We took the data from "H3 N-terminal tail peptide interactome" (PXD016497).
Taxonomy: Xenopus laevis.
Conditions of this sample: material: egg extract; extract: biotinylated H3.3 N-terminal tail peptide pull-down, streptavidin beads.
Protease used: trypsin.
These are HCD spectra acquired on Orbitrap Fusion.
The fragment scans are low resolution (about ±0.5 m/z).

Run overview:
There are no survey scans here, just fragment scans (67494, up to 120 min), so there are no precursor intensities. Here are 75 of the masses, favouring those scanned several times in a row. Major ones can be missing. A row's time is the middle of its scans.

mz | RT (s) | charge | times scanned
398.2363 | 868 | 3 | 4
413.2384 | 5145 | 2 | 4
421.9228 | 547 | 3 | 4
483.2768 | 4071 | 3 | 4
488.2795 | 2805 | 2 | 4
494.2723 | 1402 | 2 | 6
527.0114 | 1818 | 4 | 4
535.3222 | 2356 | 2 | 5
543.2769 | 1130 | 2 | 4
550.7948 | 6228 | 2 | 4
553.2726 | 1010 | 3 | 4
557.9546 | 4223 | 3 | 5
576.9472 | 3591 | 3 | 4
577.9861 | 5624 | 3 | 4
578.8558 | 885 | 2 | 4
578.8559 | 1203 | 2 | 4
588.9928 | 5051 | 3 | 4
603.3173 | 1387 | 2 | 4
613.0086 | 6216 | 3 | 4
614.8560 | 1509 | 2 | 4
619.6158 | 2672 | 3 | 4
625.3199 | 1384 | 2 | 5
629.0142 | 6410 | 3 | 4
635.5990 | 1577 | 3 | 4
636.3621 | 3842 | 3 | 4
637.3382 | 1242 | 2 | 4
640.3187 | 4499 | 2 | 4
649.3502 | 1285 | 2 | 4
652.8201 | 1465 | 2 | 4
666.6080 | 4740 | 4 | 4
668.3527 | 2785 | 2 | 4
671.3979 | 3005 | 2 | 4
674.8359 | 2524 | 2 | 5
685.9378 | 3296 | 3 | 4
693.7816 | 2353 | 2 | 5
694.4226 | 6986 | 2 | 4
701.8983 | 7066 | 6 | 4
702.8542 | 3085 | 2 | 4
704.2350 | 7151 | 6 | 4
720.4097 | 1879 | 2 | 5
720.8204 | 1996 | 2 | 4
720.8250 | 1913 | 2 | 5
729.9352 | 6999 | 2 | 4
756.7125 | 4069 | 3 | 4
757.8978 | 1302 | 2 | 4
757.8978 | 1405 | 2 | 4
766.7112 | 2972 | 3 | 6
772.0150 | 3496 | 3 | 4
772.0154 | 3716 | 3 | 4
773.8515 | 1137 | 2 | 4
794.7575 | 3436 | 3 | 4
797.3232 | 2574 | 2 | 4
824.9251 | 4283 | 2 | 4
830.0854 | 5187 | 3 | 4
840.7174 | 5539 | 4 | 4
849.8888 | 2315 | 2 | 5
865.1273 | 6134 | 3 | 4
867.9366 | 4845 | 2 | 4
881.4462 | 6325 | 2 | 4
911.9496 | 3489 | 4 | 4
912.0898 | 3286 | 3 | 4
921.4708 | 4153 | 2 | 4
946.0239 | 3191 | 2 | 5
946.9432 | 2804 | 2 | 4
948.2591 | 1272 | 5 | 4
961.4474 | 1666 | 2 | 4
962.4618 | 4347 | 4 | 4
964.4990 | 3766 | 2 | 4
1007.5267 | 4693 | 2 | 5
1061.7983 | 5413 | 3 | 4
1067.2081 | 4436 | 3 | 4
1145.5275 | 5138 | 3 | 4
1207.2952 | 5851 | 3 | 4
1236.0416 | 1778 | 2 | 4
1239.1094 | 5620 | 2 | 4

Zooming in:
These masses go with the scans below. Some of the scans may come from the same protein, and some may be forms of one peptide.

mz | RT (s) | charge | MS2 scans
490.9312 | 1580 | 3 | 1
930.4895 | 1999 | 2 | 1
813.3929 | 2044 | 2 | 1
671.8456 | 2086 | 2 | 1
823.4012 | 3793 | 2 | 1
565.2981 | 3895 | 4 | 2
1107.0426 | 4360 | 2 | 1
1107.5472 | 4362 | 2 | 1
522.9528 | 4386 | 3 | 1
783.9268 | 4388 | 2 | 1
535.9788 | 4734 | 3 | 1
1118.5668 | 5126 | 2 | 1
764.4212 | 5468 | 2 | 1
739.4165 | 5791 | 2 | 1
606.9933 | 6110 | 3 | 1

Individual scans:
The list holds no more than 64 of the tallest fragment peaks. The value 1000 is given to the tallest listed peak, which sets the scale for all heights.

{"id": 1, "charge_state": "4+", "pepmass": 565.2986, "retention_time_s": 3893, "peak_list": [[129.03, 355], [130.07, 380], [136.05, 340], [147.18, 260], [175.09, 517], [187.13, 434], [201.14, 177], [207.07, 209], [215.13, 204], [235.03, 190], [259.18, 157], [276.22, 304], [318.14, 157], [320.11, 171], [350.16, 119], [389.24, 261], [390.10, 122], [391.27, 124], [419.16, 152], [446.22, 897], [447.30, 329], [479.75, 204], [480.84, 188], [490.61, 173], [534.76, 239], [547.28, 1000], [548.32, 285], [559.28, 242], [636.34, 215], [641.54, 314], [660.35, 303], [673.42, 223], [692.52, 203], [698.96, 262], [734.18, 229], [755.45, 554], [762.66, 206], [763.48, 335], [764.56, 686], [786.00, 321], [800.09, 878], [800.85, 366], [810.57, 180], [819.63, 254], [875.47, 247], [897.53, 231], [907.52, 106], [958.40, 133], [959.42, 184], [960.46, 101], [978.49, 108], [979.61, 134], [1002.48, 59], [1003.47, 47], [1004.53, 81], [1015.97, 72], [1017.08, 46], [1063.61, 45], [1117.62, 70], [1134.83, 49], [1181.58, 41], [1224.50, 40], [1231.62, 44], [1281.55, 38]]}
Suggested sequence: MADFGVLHRNELSGALTGLTR
Conf.: 99%
From: threonine--tRNA ligase (XELAEV_18008384mg, A0A974I5X7)
Fragment matches: 175.09 y1, 259.18 y2-NH3, 276.22 y2, 318.14 b3, 389.24 y3, 446.22 y4, 447.30 y4 13C, 547.28 y5, 548.32 y5 13C, 559.28 y11++, 660.35 y6, 692.52 b12++, 755.45 b14-H2O++, 764.56 b14++, 800.09 b15++, 810.57 y15-H2O++, 819.63 y15++, 875.47 y9, 897.53 y17++, 1117.62 y11, 1231.62 y12

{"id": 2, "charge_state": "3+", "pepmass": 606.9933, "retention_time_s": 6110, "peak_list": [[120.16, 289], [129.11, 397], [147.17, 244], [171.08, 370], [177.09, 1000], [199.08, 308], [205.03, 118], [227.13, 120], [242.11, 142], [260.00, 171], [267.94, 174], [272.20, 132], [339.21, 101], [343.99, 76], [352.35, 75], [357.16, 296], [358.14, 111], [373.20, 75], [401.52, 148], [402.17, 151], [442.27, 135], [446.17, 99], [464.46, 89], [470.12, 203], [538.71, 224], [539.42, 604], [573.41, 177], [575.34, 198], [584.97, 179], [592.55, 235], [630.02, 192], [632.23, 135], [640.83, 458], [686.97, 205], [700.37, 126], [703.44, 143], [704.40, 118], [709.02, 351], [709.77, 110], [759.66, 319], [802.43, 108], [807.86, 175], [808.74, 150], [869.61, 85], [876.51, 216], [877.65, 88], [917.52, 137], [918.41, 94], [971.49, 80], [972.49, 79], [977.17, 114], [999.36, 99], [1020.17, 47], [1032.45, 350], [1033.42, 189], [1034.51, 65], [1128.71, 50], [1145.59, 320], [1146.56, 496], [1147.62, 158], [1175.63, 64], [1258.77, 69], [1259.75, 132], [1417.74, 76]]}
Suggested sequence: GFPTSAILDDVKEWLK
Conf.: 99%
From: Lupus La protein homolog A (ssb-a, P28048)
Fragment matches: 120.16 imm F, 129.11 y1-H2O, 147.17 y1, 177.09 a2, 205.03 b2, 242.11 y2-H2O, 260.00 y2, 352.35 y5++, 446.17 y3, 539.42 y14+++, 573.41 y9++, 575.34 y4, 630.02 y10++, 703.44 y5, 709.02 y12++, 759.66 y13++, 802.43 y6, 807.86 y14++, 917.52 y7, 918.41 y7 13C, 1032.45 y8, 1033.42 y8 13C, 1128.71 y9-NH3, 1145.59 y9, 1258.77 y10

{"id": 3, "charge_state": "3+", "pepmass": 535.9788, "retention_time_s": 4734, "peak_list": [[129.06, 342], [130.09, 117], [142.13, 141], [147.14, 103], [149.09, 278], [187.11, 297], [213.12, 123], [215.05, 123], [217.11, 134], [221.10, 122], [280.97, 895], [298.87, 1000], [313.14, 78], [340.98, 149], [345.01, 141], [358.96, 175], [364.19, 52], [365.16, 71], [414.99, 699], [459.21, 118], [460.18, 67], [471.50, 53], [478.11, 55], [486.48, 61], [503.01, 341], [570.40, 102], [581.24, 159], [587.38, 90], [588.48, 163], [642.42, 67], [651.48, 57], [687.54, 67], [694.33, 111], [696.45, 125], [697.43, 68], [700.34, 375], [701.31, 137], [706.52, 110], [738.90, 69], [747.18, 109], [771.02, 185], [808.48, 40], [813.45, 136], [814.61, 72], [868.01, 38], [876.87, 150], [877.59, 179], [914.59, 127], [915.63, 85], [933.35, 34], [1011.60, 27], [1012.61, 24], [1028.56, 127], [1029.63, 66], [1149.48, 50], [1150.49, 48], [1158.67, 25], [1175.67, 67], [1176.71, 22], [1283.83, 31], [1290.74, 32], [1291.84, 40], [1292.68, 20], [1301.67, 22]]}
Suggested sequence: LTTDFNTILQALKK
Conf.: 99%
From: Lupus La protein homolog A (ssb-a, P28048)
Fragment matches: 129.06 y1-H2O, 147.14 y1, 187.11 a2, 215.05 b2, 459.21 y4, 587.38 y5, 588.48 y10++, 696.45 y12++, 700.34 y6, 701.31 y6 13C, 747.18 y13++, 813.45 y7, 814.61 y7 13C, 914.59 y8, 915.63 y8 13C, 1011.60 y9-NH3, 1028.56 y9, 1029.63 y9 13C, 1158.67 y10-NH3, 1175.67 y10, 1176.71 y10 13C, 1290.74 y11

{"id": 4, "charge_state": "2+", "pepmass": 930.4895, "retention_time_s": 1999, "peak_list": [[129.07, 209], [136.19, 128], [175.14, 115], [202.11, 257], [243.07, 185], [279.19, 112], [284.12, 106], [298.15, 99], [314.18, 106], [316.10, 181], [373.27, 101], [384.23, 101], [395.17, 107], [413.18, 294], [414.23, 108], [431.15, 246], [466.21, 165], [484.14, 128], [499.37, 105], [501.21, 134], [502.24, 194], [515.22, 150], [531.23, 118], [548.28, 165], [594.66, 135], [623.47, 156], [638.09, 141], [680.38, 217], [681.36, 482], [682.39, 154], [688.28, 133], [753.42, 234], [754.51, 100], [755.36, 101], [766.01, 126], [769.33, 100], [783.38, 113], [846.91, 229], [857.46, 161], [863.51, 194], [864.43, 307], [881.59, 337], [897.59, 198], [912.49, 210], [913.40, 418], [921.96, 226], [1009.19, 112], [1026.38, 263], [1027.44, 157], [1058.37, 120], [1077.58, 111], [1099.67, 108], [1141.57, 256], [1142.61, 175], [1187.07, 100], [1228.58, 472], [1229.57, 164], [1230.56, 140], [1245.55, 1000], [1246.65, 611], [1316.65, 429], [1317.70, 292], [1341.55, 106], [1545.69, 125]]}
Suggested sequence: IESTIAPASQNTVTVNSK
Conf.: 90%
From: hypoxia-inducible factor-proline dioxygenase (XELAEV_18029134mg, A0A974CSV3)
Fragment matches: 129.07 y1-H2O, 243.07 b2, 413.18 b4-H2O, 414.23 b4-H2O 13C, 431.15 b4, 531.23 y5-NH3, 548.28 y5, 623.47 y12++, 755.36 a8, 766.01 y15++, 783.38 b8, 1077.58 y10, 1228.58 y12-NH3, 1229.57 y12-NH3 13C, 1245.55 y12, 1246.65 y12 13C, 1316.65 y13, 1317.70 y13 13C

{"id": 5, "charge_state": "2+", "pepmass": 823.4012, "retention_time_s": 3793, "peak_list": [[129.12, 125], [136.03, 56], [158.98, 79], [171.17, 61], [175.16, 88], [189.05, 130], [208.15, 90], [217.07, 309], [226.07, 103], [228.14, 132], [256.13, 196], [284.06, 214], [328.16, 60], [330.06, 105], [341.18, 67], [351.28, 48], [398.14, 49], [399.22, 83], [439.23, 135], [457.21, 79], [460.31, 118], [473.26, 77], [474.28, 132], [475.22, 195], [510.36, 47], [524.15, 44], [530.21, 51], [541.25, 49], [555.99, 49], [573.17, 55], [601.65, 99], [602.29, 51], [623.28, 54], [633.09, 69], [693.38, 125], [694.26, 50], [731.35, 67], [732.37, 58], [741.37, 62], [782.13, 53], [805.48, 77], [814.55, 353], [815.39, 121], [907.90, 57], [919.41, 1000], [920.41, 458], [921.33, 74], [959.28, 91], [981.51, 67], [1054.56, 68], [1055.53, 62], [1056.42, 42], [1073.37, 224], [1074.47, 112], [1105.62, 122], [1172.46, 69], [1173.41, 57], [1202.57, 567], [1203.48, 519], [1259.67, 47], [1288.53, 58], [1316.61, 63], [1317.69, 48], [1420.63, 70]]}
Suggested sequence: SELNPWPEYINQR
Conf.: 99%
From: threonine--tRNA ligase (XELAEV_18008384mg, A0A974I5X7)
Fragment matches: 136.03 imm Y, 158.98 imm W, 175.16 y1, 189.05 a2, 217.07 b2, 330.06 b3, 399.22 y3-H2O, 460.31 y7++, 524.15 b5-NH3, 530.21 y4, 541.25 b5, 601.65 y9++, 693.38 y5, 694.26 y5 13C, 814.55 prec-H2O++, 919.41 y7, 920.41 y7 13C, 1105.62 y8, 1202.57 y9, 1203.48 y9 13C, 1316.61 y10, 1317.69 y10 13C

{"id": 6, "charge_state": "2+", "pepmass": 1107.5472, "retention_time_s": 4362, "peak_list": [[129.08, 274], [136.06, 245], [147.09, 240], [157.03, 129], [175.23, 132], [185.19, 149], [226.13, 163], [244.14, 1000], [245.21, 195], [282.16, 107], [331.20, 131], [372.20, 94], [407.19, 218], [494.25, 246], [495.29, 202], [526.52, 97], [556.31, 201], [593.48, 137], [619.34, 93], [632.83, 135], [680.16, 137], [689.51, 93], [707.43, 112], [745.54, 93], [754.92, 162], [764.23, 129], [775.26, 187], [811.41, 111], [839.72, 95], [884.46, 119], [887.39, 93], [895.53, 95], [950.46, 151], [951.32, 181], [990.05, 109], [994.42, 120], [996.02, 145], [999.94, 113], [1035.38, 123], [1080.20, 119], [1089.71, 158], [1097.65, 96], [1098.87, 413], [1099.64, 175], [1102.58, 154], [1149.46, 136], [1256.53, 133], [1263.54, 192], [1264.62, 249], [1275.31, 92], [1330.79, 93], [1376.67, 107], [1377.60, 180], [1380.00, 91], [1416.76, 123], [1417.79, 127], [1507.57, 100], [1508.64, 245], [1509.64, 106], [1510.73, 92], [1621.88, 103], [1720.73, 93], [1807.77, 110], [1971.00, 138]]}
Suggested sequence: ALESFEAREDDLMLVSYPK via the M+1 peak
Conf.: 99%
From: Sulfotransferase (sult6b1.5.L, A0A8J1KMX0)
Fragment matches: 129.08 y1-H2O, 136.06 imm Y, 147.09 y1, 157.03 a2, 185.19 b2, 226.13 y2-H2O, 244.14 y2, 407.19 y3, 494.25 y4, 887.39 b8-NH3, 950.46 y8 or y16++, 1098.87 prec-NH3++, 1263.54 b11, 1376.67 b12, 1507.57 b13

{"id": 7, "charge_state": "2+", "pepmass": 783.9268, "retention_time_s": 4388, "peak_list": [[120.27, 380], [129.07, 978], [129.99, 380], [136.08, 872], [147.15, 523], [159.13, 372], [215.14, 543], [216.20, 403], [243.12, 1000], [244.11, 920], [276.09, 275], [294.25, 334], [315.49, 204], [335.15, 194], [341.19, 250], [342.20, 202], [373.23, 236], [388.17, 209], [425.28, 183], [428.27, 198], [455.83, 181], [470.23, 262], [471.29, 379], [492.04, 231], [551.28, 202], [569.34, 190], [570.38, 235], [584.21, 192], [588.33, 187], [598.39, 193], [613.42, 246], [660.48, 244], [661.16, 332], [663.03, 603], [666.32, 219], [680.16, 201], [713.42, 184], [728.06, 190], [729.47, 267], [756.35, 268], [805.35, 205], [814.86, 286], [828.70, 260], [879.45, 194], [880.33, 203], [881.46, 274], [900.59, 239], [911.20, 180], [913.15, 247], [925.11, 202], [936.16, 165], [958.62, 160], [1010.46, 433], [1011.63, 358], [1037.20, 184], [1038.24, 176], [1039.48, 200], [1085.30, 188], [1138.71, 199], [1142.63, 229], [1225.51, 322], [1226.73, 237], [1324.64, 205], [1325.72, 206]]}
Suggested sequence: LEVSKETLLEMFK
Conf.: 99%
From: threonine--tRNA ligase (XELAEV_18008384mg, A0A974I5X7)
Fragment matches: 129.07 y1-H2O, 147.15 y1, 215.14 a2, 243.12 b2, 276.09 y2-H2O, 294.25 y2, 342.20 b3, 425.28 y3, 613.42 y10++, 663.03 y11++, 881.46 y7, 900.59 b8, 1010.46 y8, 1138.71 y9, 1142.63 b10, 1225.51 y10, 1324.64 y11, 1325.72 y11 13C

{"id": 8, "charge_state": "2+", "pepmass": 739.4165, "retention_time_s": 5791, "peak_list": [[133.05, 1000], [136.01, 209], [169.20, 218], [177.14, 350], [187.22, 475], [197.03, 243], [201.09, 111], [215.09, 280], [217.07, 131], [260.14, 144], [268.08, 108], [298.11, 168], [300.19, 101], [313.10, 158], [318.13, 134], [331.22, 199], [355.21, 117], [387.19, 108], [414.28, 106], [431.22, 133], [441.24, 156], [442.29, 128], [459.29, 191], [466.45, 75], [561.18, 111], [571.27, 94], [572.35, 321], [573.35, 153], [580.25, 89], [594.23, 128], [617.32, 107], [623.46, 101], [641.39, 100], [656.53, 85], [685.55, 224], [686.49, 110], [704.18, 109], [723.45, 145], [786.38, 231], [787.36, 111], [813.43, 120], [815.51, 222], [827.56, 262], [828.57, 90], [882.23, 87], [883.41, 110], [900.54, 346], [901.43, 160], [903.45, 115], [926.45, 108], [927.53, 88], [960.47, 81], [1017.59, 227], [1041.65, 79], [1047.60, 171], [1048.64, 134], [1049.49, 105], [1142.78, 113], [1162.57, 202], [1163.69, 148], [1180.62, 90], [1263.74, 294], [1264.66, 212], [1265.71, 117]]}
Relative to scan 3, this peptide measures about 128.10 Da lighter. The peaks in common include scan 3's b2. Moved by the same mass: that scan's y4 to 331.22 (y3 here), y5 to 459.29 (y4 here), y6 to 572.35 (y5 here), y7 to 685.55 (y6 here), y8 to 786.38 (y7 here).
Suggested sequence: LTTDFNTILQALK
Conf.: 99%
From: Lupus La protein homolog A (ssb-a, P28048)
Fragment matches: 187.22 a2, 197.03 b2-H2O, 215.09 b2, 260.14 y2, 298.11 b3-H2O, 331.22 y3, 431.22 b4, 441.24 y4-H2O, 459.29 y4, 572.35 y5, 573.35 y5 13C, 685.55 y6, 686.49 y6 13C, 786.38 y7, 787.36 y7 13C, 900.54 y8, 901.43 y8 13C, 1047.60 y9, 1048.64 y9 13C, 1162.57 y10, 1163.69 y10 13C, 1263.74 y11, 1264.66 y11 13C

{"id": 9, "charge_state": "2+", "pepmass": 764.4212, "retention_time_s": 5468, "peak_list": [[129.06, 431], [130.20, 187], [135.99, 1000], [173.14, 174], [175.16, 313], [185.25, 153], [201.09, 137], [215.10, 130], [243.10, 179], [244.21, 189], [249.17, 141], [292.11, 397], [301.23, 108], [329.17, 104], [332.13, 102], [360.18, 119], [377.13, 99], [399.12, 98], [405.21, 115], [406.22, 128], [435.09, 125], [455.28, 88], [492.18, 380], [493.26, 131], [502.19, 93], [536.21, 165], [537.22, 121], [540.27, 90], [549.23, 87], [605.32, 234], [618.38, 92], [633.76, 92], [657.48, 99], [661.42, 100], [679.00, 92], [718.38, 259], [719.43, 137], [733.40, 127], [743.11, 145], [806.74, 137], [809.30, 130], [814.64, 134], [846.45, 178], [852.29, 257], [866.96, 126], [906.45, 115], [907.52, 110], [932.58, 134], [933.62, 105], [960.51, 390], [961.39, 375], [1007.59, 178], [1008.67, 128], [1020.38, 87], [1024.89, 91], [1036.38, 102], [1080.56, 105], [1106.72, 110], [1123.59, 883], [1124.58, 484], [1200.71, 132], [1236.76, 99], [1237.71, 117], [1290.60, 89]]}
Suggested sequence: GAYIYNQLIGFIR
Conf.: 99%
From: threonine--tRNA ligase (XELAEV_18008384mg, A0A974I5X7)
Fragment matches: 129.06 b2, 135.99 imm Y, 175.16 y1, 292.11 b3, 377.13 a4, 405.21 b4, 435.09 y3, 492.18 y4, 493.26 y4 13C, 540.27 a5, 605.32 y5, 718.38 y6, 719.43 y6 13C, 846.45 y7, 906.45 b8-NH3, 960.51 y8, 1036.38 b9, 1123.59 y9, 1124.58 y9 13C, 1236.76 y10

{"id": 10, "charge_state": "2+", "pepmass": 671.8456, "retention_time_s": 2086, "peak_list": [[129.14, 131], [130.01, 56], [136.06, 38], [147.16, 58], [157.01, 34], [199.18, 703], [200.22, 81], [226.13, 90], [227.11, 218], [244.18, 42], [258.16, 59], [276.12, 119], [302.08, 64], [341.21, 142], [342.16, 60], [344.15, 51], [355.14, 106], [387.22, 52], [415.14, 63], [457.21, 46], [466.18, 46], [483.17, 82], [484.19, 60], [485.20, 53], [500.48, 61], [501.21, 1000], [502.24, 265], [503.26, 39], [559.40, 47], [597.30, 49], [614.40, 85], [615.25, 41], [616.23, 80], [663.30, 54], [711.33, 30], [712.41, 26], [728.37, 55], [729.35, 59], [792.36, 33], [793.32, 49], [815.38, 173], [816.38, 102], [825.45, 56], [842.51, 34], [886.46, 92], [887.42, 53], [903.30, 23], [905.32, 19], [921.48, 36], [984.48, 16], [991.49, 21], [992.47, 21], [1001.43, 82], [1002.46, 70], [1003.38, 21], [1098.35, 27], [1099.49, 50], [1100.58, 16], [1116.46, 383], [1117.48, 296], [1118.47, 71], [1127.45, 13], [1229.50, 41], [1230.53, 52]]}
Suggested sequence: LLDDASNIPQEK
Conf.: 99%
From: Sulfotransferase (sult6b1.5.L, A0A8J1KMX0)
Fragment matches: 129.14 y1-H2O, 147.16 y1, 199.18 a2, 227.11 b2, 258.16 y2-H2O, 276.12 y2, 342.16 b3, 387.22 y3-NH3, 457.21 b4, 483.17 y4-H2O, 501.21 y4, 502.24 y4 13C, 614.40 y5, 728.37 y6, 729.35 b7, 815.38 y7, 816.38 y7 13C, 825.45 b8-NH3, 842.51 b8, 886.46 y8, 887.42 y8 13C, 921.48 b9-H2O, 984.48 y9-NH3, 1001.43 y9, 1099.49 y10-NH3, 1100.58 y10-NH3 13C, 1116.46 y10, 1117.48 y10 13C, 1229.50 y11

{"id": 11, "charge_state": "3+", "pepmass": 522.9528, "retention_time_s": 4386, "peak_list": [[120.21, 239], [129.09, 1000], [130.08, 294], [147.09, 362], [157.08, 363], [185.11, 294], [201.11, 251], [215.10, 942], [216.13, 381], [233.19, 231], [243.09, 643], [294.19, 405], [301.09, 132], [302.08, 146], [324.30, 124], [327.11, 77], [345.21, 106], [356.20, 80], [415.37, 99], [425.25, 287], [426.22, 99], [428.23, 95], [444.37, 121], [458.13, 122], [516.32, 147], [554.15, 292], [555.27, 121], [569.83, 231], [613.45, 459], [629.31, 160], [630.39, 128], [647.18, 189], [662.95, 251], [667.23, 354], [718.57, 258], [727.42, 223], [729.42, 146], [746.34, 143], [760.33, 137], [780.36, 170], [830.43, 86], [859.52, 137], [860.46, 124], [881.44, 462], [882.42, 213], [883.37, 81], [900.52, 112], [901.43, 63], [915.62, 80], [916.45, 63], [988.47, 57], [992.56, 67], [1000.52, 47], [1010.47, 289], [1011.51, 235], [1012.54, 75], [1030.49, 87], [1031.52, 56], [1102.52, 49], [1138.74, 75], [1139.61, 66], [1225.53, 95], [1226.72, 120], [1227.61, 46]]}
Same neutral mass as scan 7, at another charge and at about the same time. Shared peaks include that scan's y2, y3, y7, y8, y9, y10, y10++ and y11++.
Suggested sequence: LEVSKETLLEMFK
Conf.: 99%
From: threonine--tRNA ligase (XELAEV_18008384mg, A0A974I5X7)
Fragment matches: 129.09 y1-H2O, 147.09 y1, 215.10 a2, 243.09 b2, 294.19 y2, 425.25 y3, 426.22 y3 13C, 554.15 y4, 555.27 y4 13C, 569.83 y9++, 613.45 y10++, 662.95 y11++, 667.23 y5, 718.57 y12-H2O++, 727.42 y12++, 780.36 y6, 881.44 y7, 882.42 y7 13C, 900.52 b8, 901.43 b8 13C, 992.56 y8-H2O, 1010.47 y8, 1011.51 y8 13C, 1138.74 y9, 1139.61 y9 13C, 1225.53 y10

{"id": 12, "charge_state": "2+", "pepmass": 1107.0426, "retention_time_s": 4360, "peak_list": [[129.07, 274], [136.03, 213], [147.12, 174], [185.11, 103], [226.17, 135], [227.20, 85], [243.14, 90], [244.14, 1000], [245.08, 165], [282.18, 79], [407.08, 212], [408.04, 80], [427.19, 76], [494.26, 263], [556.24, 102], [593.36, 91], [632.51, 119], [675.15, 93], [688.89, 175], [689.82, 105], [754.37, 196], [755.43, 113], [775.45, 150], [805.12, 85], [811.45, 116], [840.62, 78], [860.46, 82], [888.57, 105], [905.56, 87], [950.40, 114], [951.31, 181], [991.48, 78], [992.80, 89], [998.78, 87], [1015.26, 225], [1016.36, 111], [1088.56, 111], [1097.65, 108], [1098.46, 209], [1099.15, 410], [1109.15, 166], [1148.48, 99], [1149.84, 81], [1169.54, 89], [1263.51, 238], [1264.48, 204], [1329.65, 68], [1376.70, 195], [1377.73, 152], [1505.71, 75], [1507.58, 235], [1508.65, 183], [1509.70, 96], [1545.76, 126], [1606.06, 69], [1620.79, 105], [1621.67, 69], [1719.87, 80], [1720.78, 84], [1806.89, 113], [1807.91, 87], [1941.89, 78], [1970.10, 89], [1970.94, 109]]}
Suggested sequence: ALESFEAREDDLMLVSYPK
Conf.: 99%
From: Sulfotransferase (sult6b1.5.L, A0A8J1KMX0)
Fragment matches: 129.07 y1-H2O, 136.03 imm Y, 147.12 y1, 185.11 b2, 226.17 y2-H2O, 244.14 y2, 407.08 y3, 408.04 y3 13C, 494.26 y4, 593.36 y5, 632.51 b11++, 688.89 b12++, 754.37 b13++, 860.46 b15++, 950.40 y8 or y16++, 1015.26 y17++, 1148.48 b10, 1263.51 b11, 1264.48 b11 13C, 1376.70 b12, 1377.73 b12 13C, 1507.58 b13, 1508.65 b13 13C, 1620.79 b14, 1621.67 b14 13C, 1719.87 b15, 1720.78 b15 13C, 1806.89 b16, 1807.91 b16 13C, 1941.89 a17

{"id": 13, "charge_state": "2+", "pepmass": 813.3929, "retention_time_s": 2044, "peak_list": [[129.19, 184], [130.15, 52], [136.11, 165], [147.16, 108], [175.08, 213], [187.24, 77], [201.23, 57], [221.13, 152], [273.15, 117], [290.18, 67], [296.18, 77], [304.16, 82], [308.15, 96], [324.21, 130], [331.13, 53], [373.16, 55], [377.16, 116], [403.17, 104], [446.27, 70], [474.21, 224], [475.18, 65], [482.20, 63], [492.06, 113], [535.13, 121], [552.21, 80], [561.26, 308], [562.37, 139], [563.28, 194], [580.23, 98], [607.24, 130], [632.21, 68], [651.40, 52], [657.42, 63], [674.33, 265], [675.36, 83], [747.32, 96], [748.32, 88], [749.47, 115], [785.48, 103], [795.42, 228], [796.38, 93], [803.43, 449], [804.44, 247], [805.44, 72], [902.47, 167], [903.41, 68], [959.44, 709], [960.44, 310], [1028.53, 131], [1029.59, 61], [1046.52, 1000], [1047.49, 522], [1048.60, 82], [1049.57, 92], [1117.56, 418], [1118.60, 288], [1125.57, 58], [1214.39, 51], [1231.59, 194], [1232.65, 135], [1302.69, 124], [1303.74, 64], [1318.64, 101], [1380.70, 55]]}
Suggested sequence: YGSSNASGVEISAVER
Conf.: 99%
From: TBC1 domain family member 23 (tbc1d23, Q6NRC7)
Fragment matches: 175.08 y1, 221.13 b2, 290.18 b3-H2O, 304.16 y2, 308.15 b3, 377.16 b4-H2O, 403.17 y3, 474.21 y4, 475.18 y4 13C, 492.06 b5-NH3, 552.21 a6, 561.26 y5, 562.37 y5 13C, 563.28 b6-NH3, 580.23 b6, 607.24 y12-H2O++, 657.42 y6-NH3, 674.33 y6, 675.36 y6 13C, 803.43 y7, 902.47 y8, 903.41 y8 13C, 959.44 y9, 960.44 y9 13C, 1028.53 y10-H2O, 1029.59 y10-H2O 13C, 1046.52 y10, 1047.49 y10 13C, 1117.56 y11, 1118.60 y11 13C, 1231.59 y12, 1232.65 y12 13C, 1318.64 y13

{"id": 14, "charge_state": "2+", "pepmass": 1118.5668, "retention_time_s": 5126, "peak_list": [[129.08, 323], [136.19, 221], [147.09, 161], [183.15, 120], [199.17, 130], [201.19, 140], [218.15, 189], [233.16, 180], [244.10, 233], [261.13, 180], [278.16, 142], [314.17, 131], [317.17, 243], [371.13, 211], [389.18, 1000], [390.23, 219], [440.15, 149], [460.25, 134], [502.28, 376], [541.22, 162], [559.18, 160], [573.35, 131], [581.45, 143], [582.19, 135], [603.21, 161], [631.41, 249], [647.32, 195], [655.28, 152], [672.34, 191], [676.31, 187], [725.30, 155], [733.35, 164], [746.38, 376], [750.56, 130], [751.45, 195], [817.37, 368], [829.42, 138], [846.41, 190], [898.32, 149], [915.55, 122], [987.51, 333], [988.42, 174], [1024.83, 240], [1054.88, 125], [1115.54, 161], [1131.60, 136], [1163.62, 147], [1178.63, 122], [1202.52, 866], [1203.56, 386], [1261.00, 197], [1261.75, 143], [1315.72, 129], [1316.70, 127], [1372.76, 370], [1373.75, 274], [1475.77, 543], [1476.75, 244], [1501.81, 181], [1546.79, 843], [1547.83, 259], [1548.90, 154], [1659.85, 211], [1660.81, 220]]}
Suggested sequence: STPYQIACGISQGLADNTVVAK
Conf.: 99%
From: threonine--tRNA ligase (XELAEV_18008384mg, A0A974I5X7)
Fragment matches: 129.08 y1-H2O, 136.19 imm Y, 147.09 y1, 201.19 y2-NH3, 218.15 y2, 317.17 y3, 559.18 b5-H2O, 631.41 y6, 672.34 b6-H2O, 733.35 a7, 746.38 y7, 817.37 y8, 846.41 b8-H2O, 987.51 y10, 988.42 y10 13C, 1115.54 y11, 1202.52 y12, 1203.56 y12 13C, 1315.72 y13, 1316.70 y13 13C, 1372.76 y14, 1373.75 y14 13C, 1475.77 y15, 1476.75 y15 13C, 1546.79 y16, 1547.83 y16 13C, 1659.85 y17, 1660.81 y17 13C

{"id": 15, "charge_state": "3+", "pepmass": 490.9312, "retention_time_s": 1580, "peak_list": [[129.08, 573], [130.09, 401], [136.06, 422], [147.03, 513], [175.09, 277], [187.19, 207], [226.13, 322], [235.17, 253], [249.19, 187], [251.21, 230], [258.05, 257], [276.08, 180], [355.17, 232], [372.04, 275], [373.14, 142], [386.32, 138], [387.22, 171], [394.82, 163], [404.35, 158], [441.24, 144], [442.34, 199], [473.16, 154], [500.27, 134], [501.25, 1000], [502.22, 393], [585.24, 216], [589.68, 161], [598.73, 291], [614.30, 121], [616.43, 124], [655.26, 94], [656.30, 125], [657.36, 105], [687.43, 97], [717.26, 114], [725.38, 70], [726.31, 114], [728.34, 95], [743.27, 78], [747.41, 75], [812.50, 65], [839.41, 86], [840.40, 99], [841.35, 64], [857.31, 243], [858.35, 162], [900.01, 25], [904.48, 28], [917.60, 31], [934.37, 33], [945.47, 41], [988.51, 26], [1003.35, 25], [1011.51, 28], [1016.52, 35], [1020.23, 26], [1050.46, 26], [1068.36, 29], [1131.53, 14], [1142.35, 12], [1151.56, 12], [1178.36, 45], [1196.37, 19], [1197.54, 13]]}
Compared with scan 10, the neutral mass is about 128.10 Da heavier. Recurring here: scan 10's y1, y2, y4, y5 and y6. Shifted by that mass: scan 10's b2 to 355.17 (b3 here), b4 to 585.24 (b5 here), b7 to 857.31 (b8 here).
Suggested sequence: KLLDDASNIPQEK
Conf.: 99%
From: Sulfotransferase (sult6b1.5.L, A0A8J1KMX0)
Fragment matches: 129.08 y1-H2O, 147.03 y1, 251.21 y4++, 258.05 y2-H2O, 276.08 y2, 355.17 b3, 372.04 b7++, 501.25 y4, 502.22 y4 13C, 585.24 b5, 598.73 b11++, 614.30 y5, 656.30 b6, 725.38 b7-H2O, 726.31 b7-NH3, 728.34 y6, 743.27 b7, 857.31 b8, 858.35 b8 13C, 1050.46 b10-NH3

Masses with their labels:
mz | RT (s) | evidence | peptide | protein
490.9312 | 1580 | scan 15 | KLLDDASNIPQEK | sult6b1.5.L
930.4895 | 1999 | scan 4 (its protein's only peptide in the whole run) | IESTIAPASQNTVTVNSK | hypoxia-inducible factor-proline dioxygenase (A0A974CSV3) (rests on one peptide)
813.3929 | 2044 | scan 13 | YGSSNASGVEISAVER | tbc1d23
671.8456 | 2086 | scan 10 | LLDDASNIPQEK | sult6b1.5.L
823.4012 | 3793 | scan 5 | SELNPWPEYINQR | threonine--tRNA ligase (A0A974I5X7)
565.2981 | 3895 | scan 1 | MADFGVLHRNELSGALTGLTR | threonine--tRNA ligase (A0A974I5X7)
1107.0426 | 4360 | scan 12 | ALESFEAREDDLMLVSYPK | sult6b1.5.L
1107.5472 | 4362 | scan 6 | ALESFEAREDDLMLVSYPK via the M+1 peak | sult6b1.5.L
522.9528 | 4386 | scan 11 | LEVSKETLLEMFK | threonine--tRNA ligase (A0A974I5X7)
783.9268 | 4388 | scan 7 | LEVSKETLLEMFK | threonine--tRNA ligase (A0A974I5X7)
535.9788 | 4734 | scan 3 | LTTDFNTILQALKK | ssb-a
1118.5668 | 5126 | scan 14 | STPYQIACGISQGLADNTVVAK | threonine--tRNA ligase (A0A974I5X7)
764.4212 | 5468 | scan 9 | GAYIYNQLIGFIR | threonine--tRNA ligase (A0A974I5X7)
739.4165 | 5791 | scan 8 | LTTDFNTILQALK | ssb-a
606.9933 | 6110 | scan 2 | GFPTSAILDDVKEWLK | ssb-a

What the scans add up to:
- Scans 1, 5, 7, 9, 11 and 14: 5 peptides of threonine--tRNA ligase (XELAEV_18008384mg, A0A974I5X7). These scans cover residues 43-55, 98-119, 217-229, 347-359 and 432-452 of its 721 residues.
- Scans 2, 3 and 8: 3 peptides of Lupus La protein homolog A (ssb-a, P28048). These scans cover residues 61-74 and 117-132 of its 428 residues.
- Scans 6, 10, 12 and 15: 3 peptides of Sulfotransferase (sult6b1.5.L, A0A8J1KMX0). These scans cover residues 13-25 and 47-65 of its 301 residues.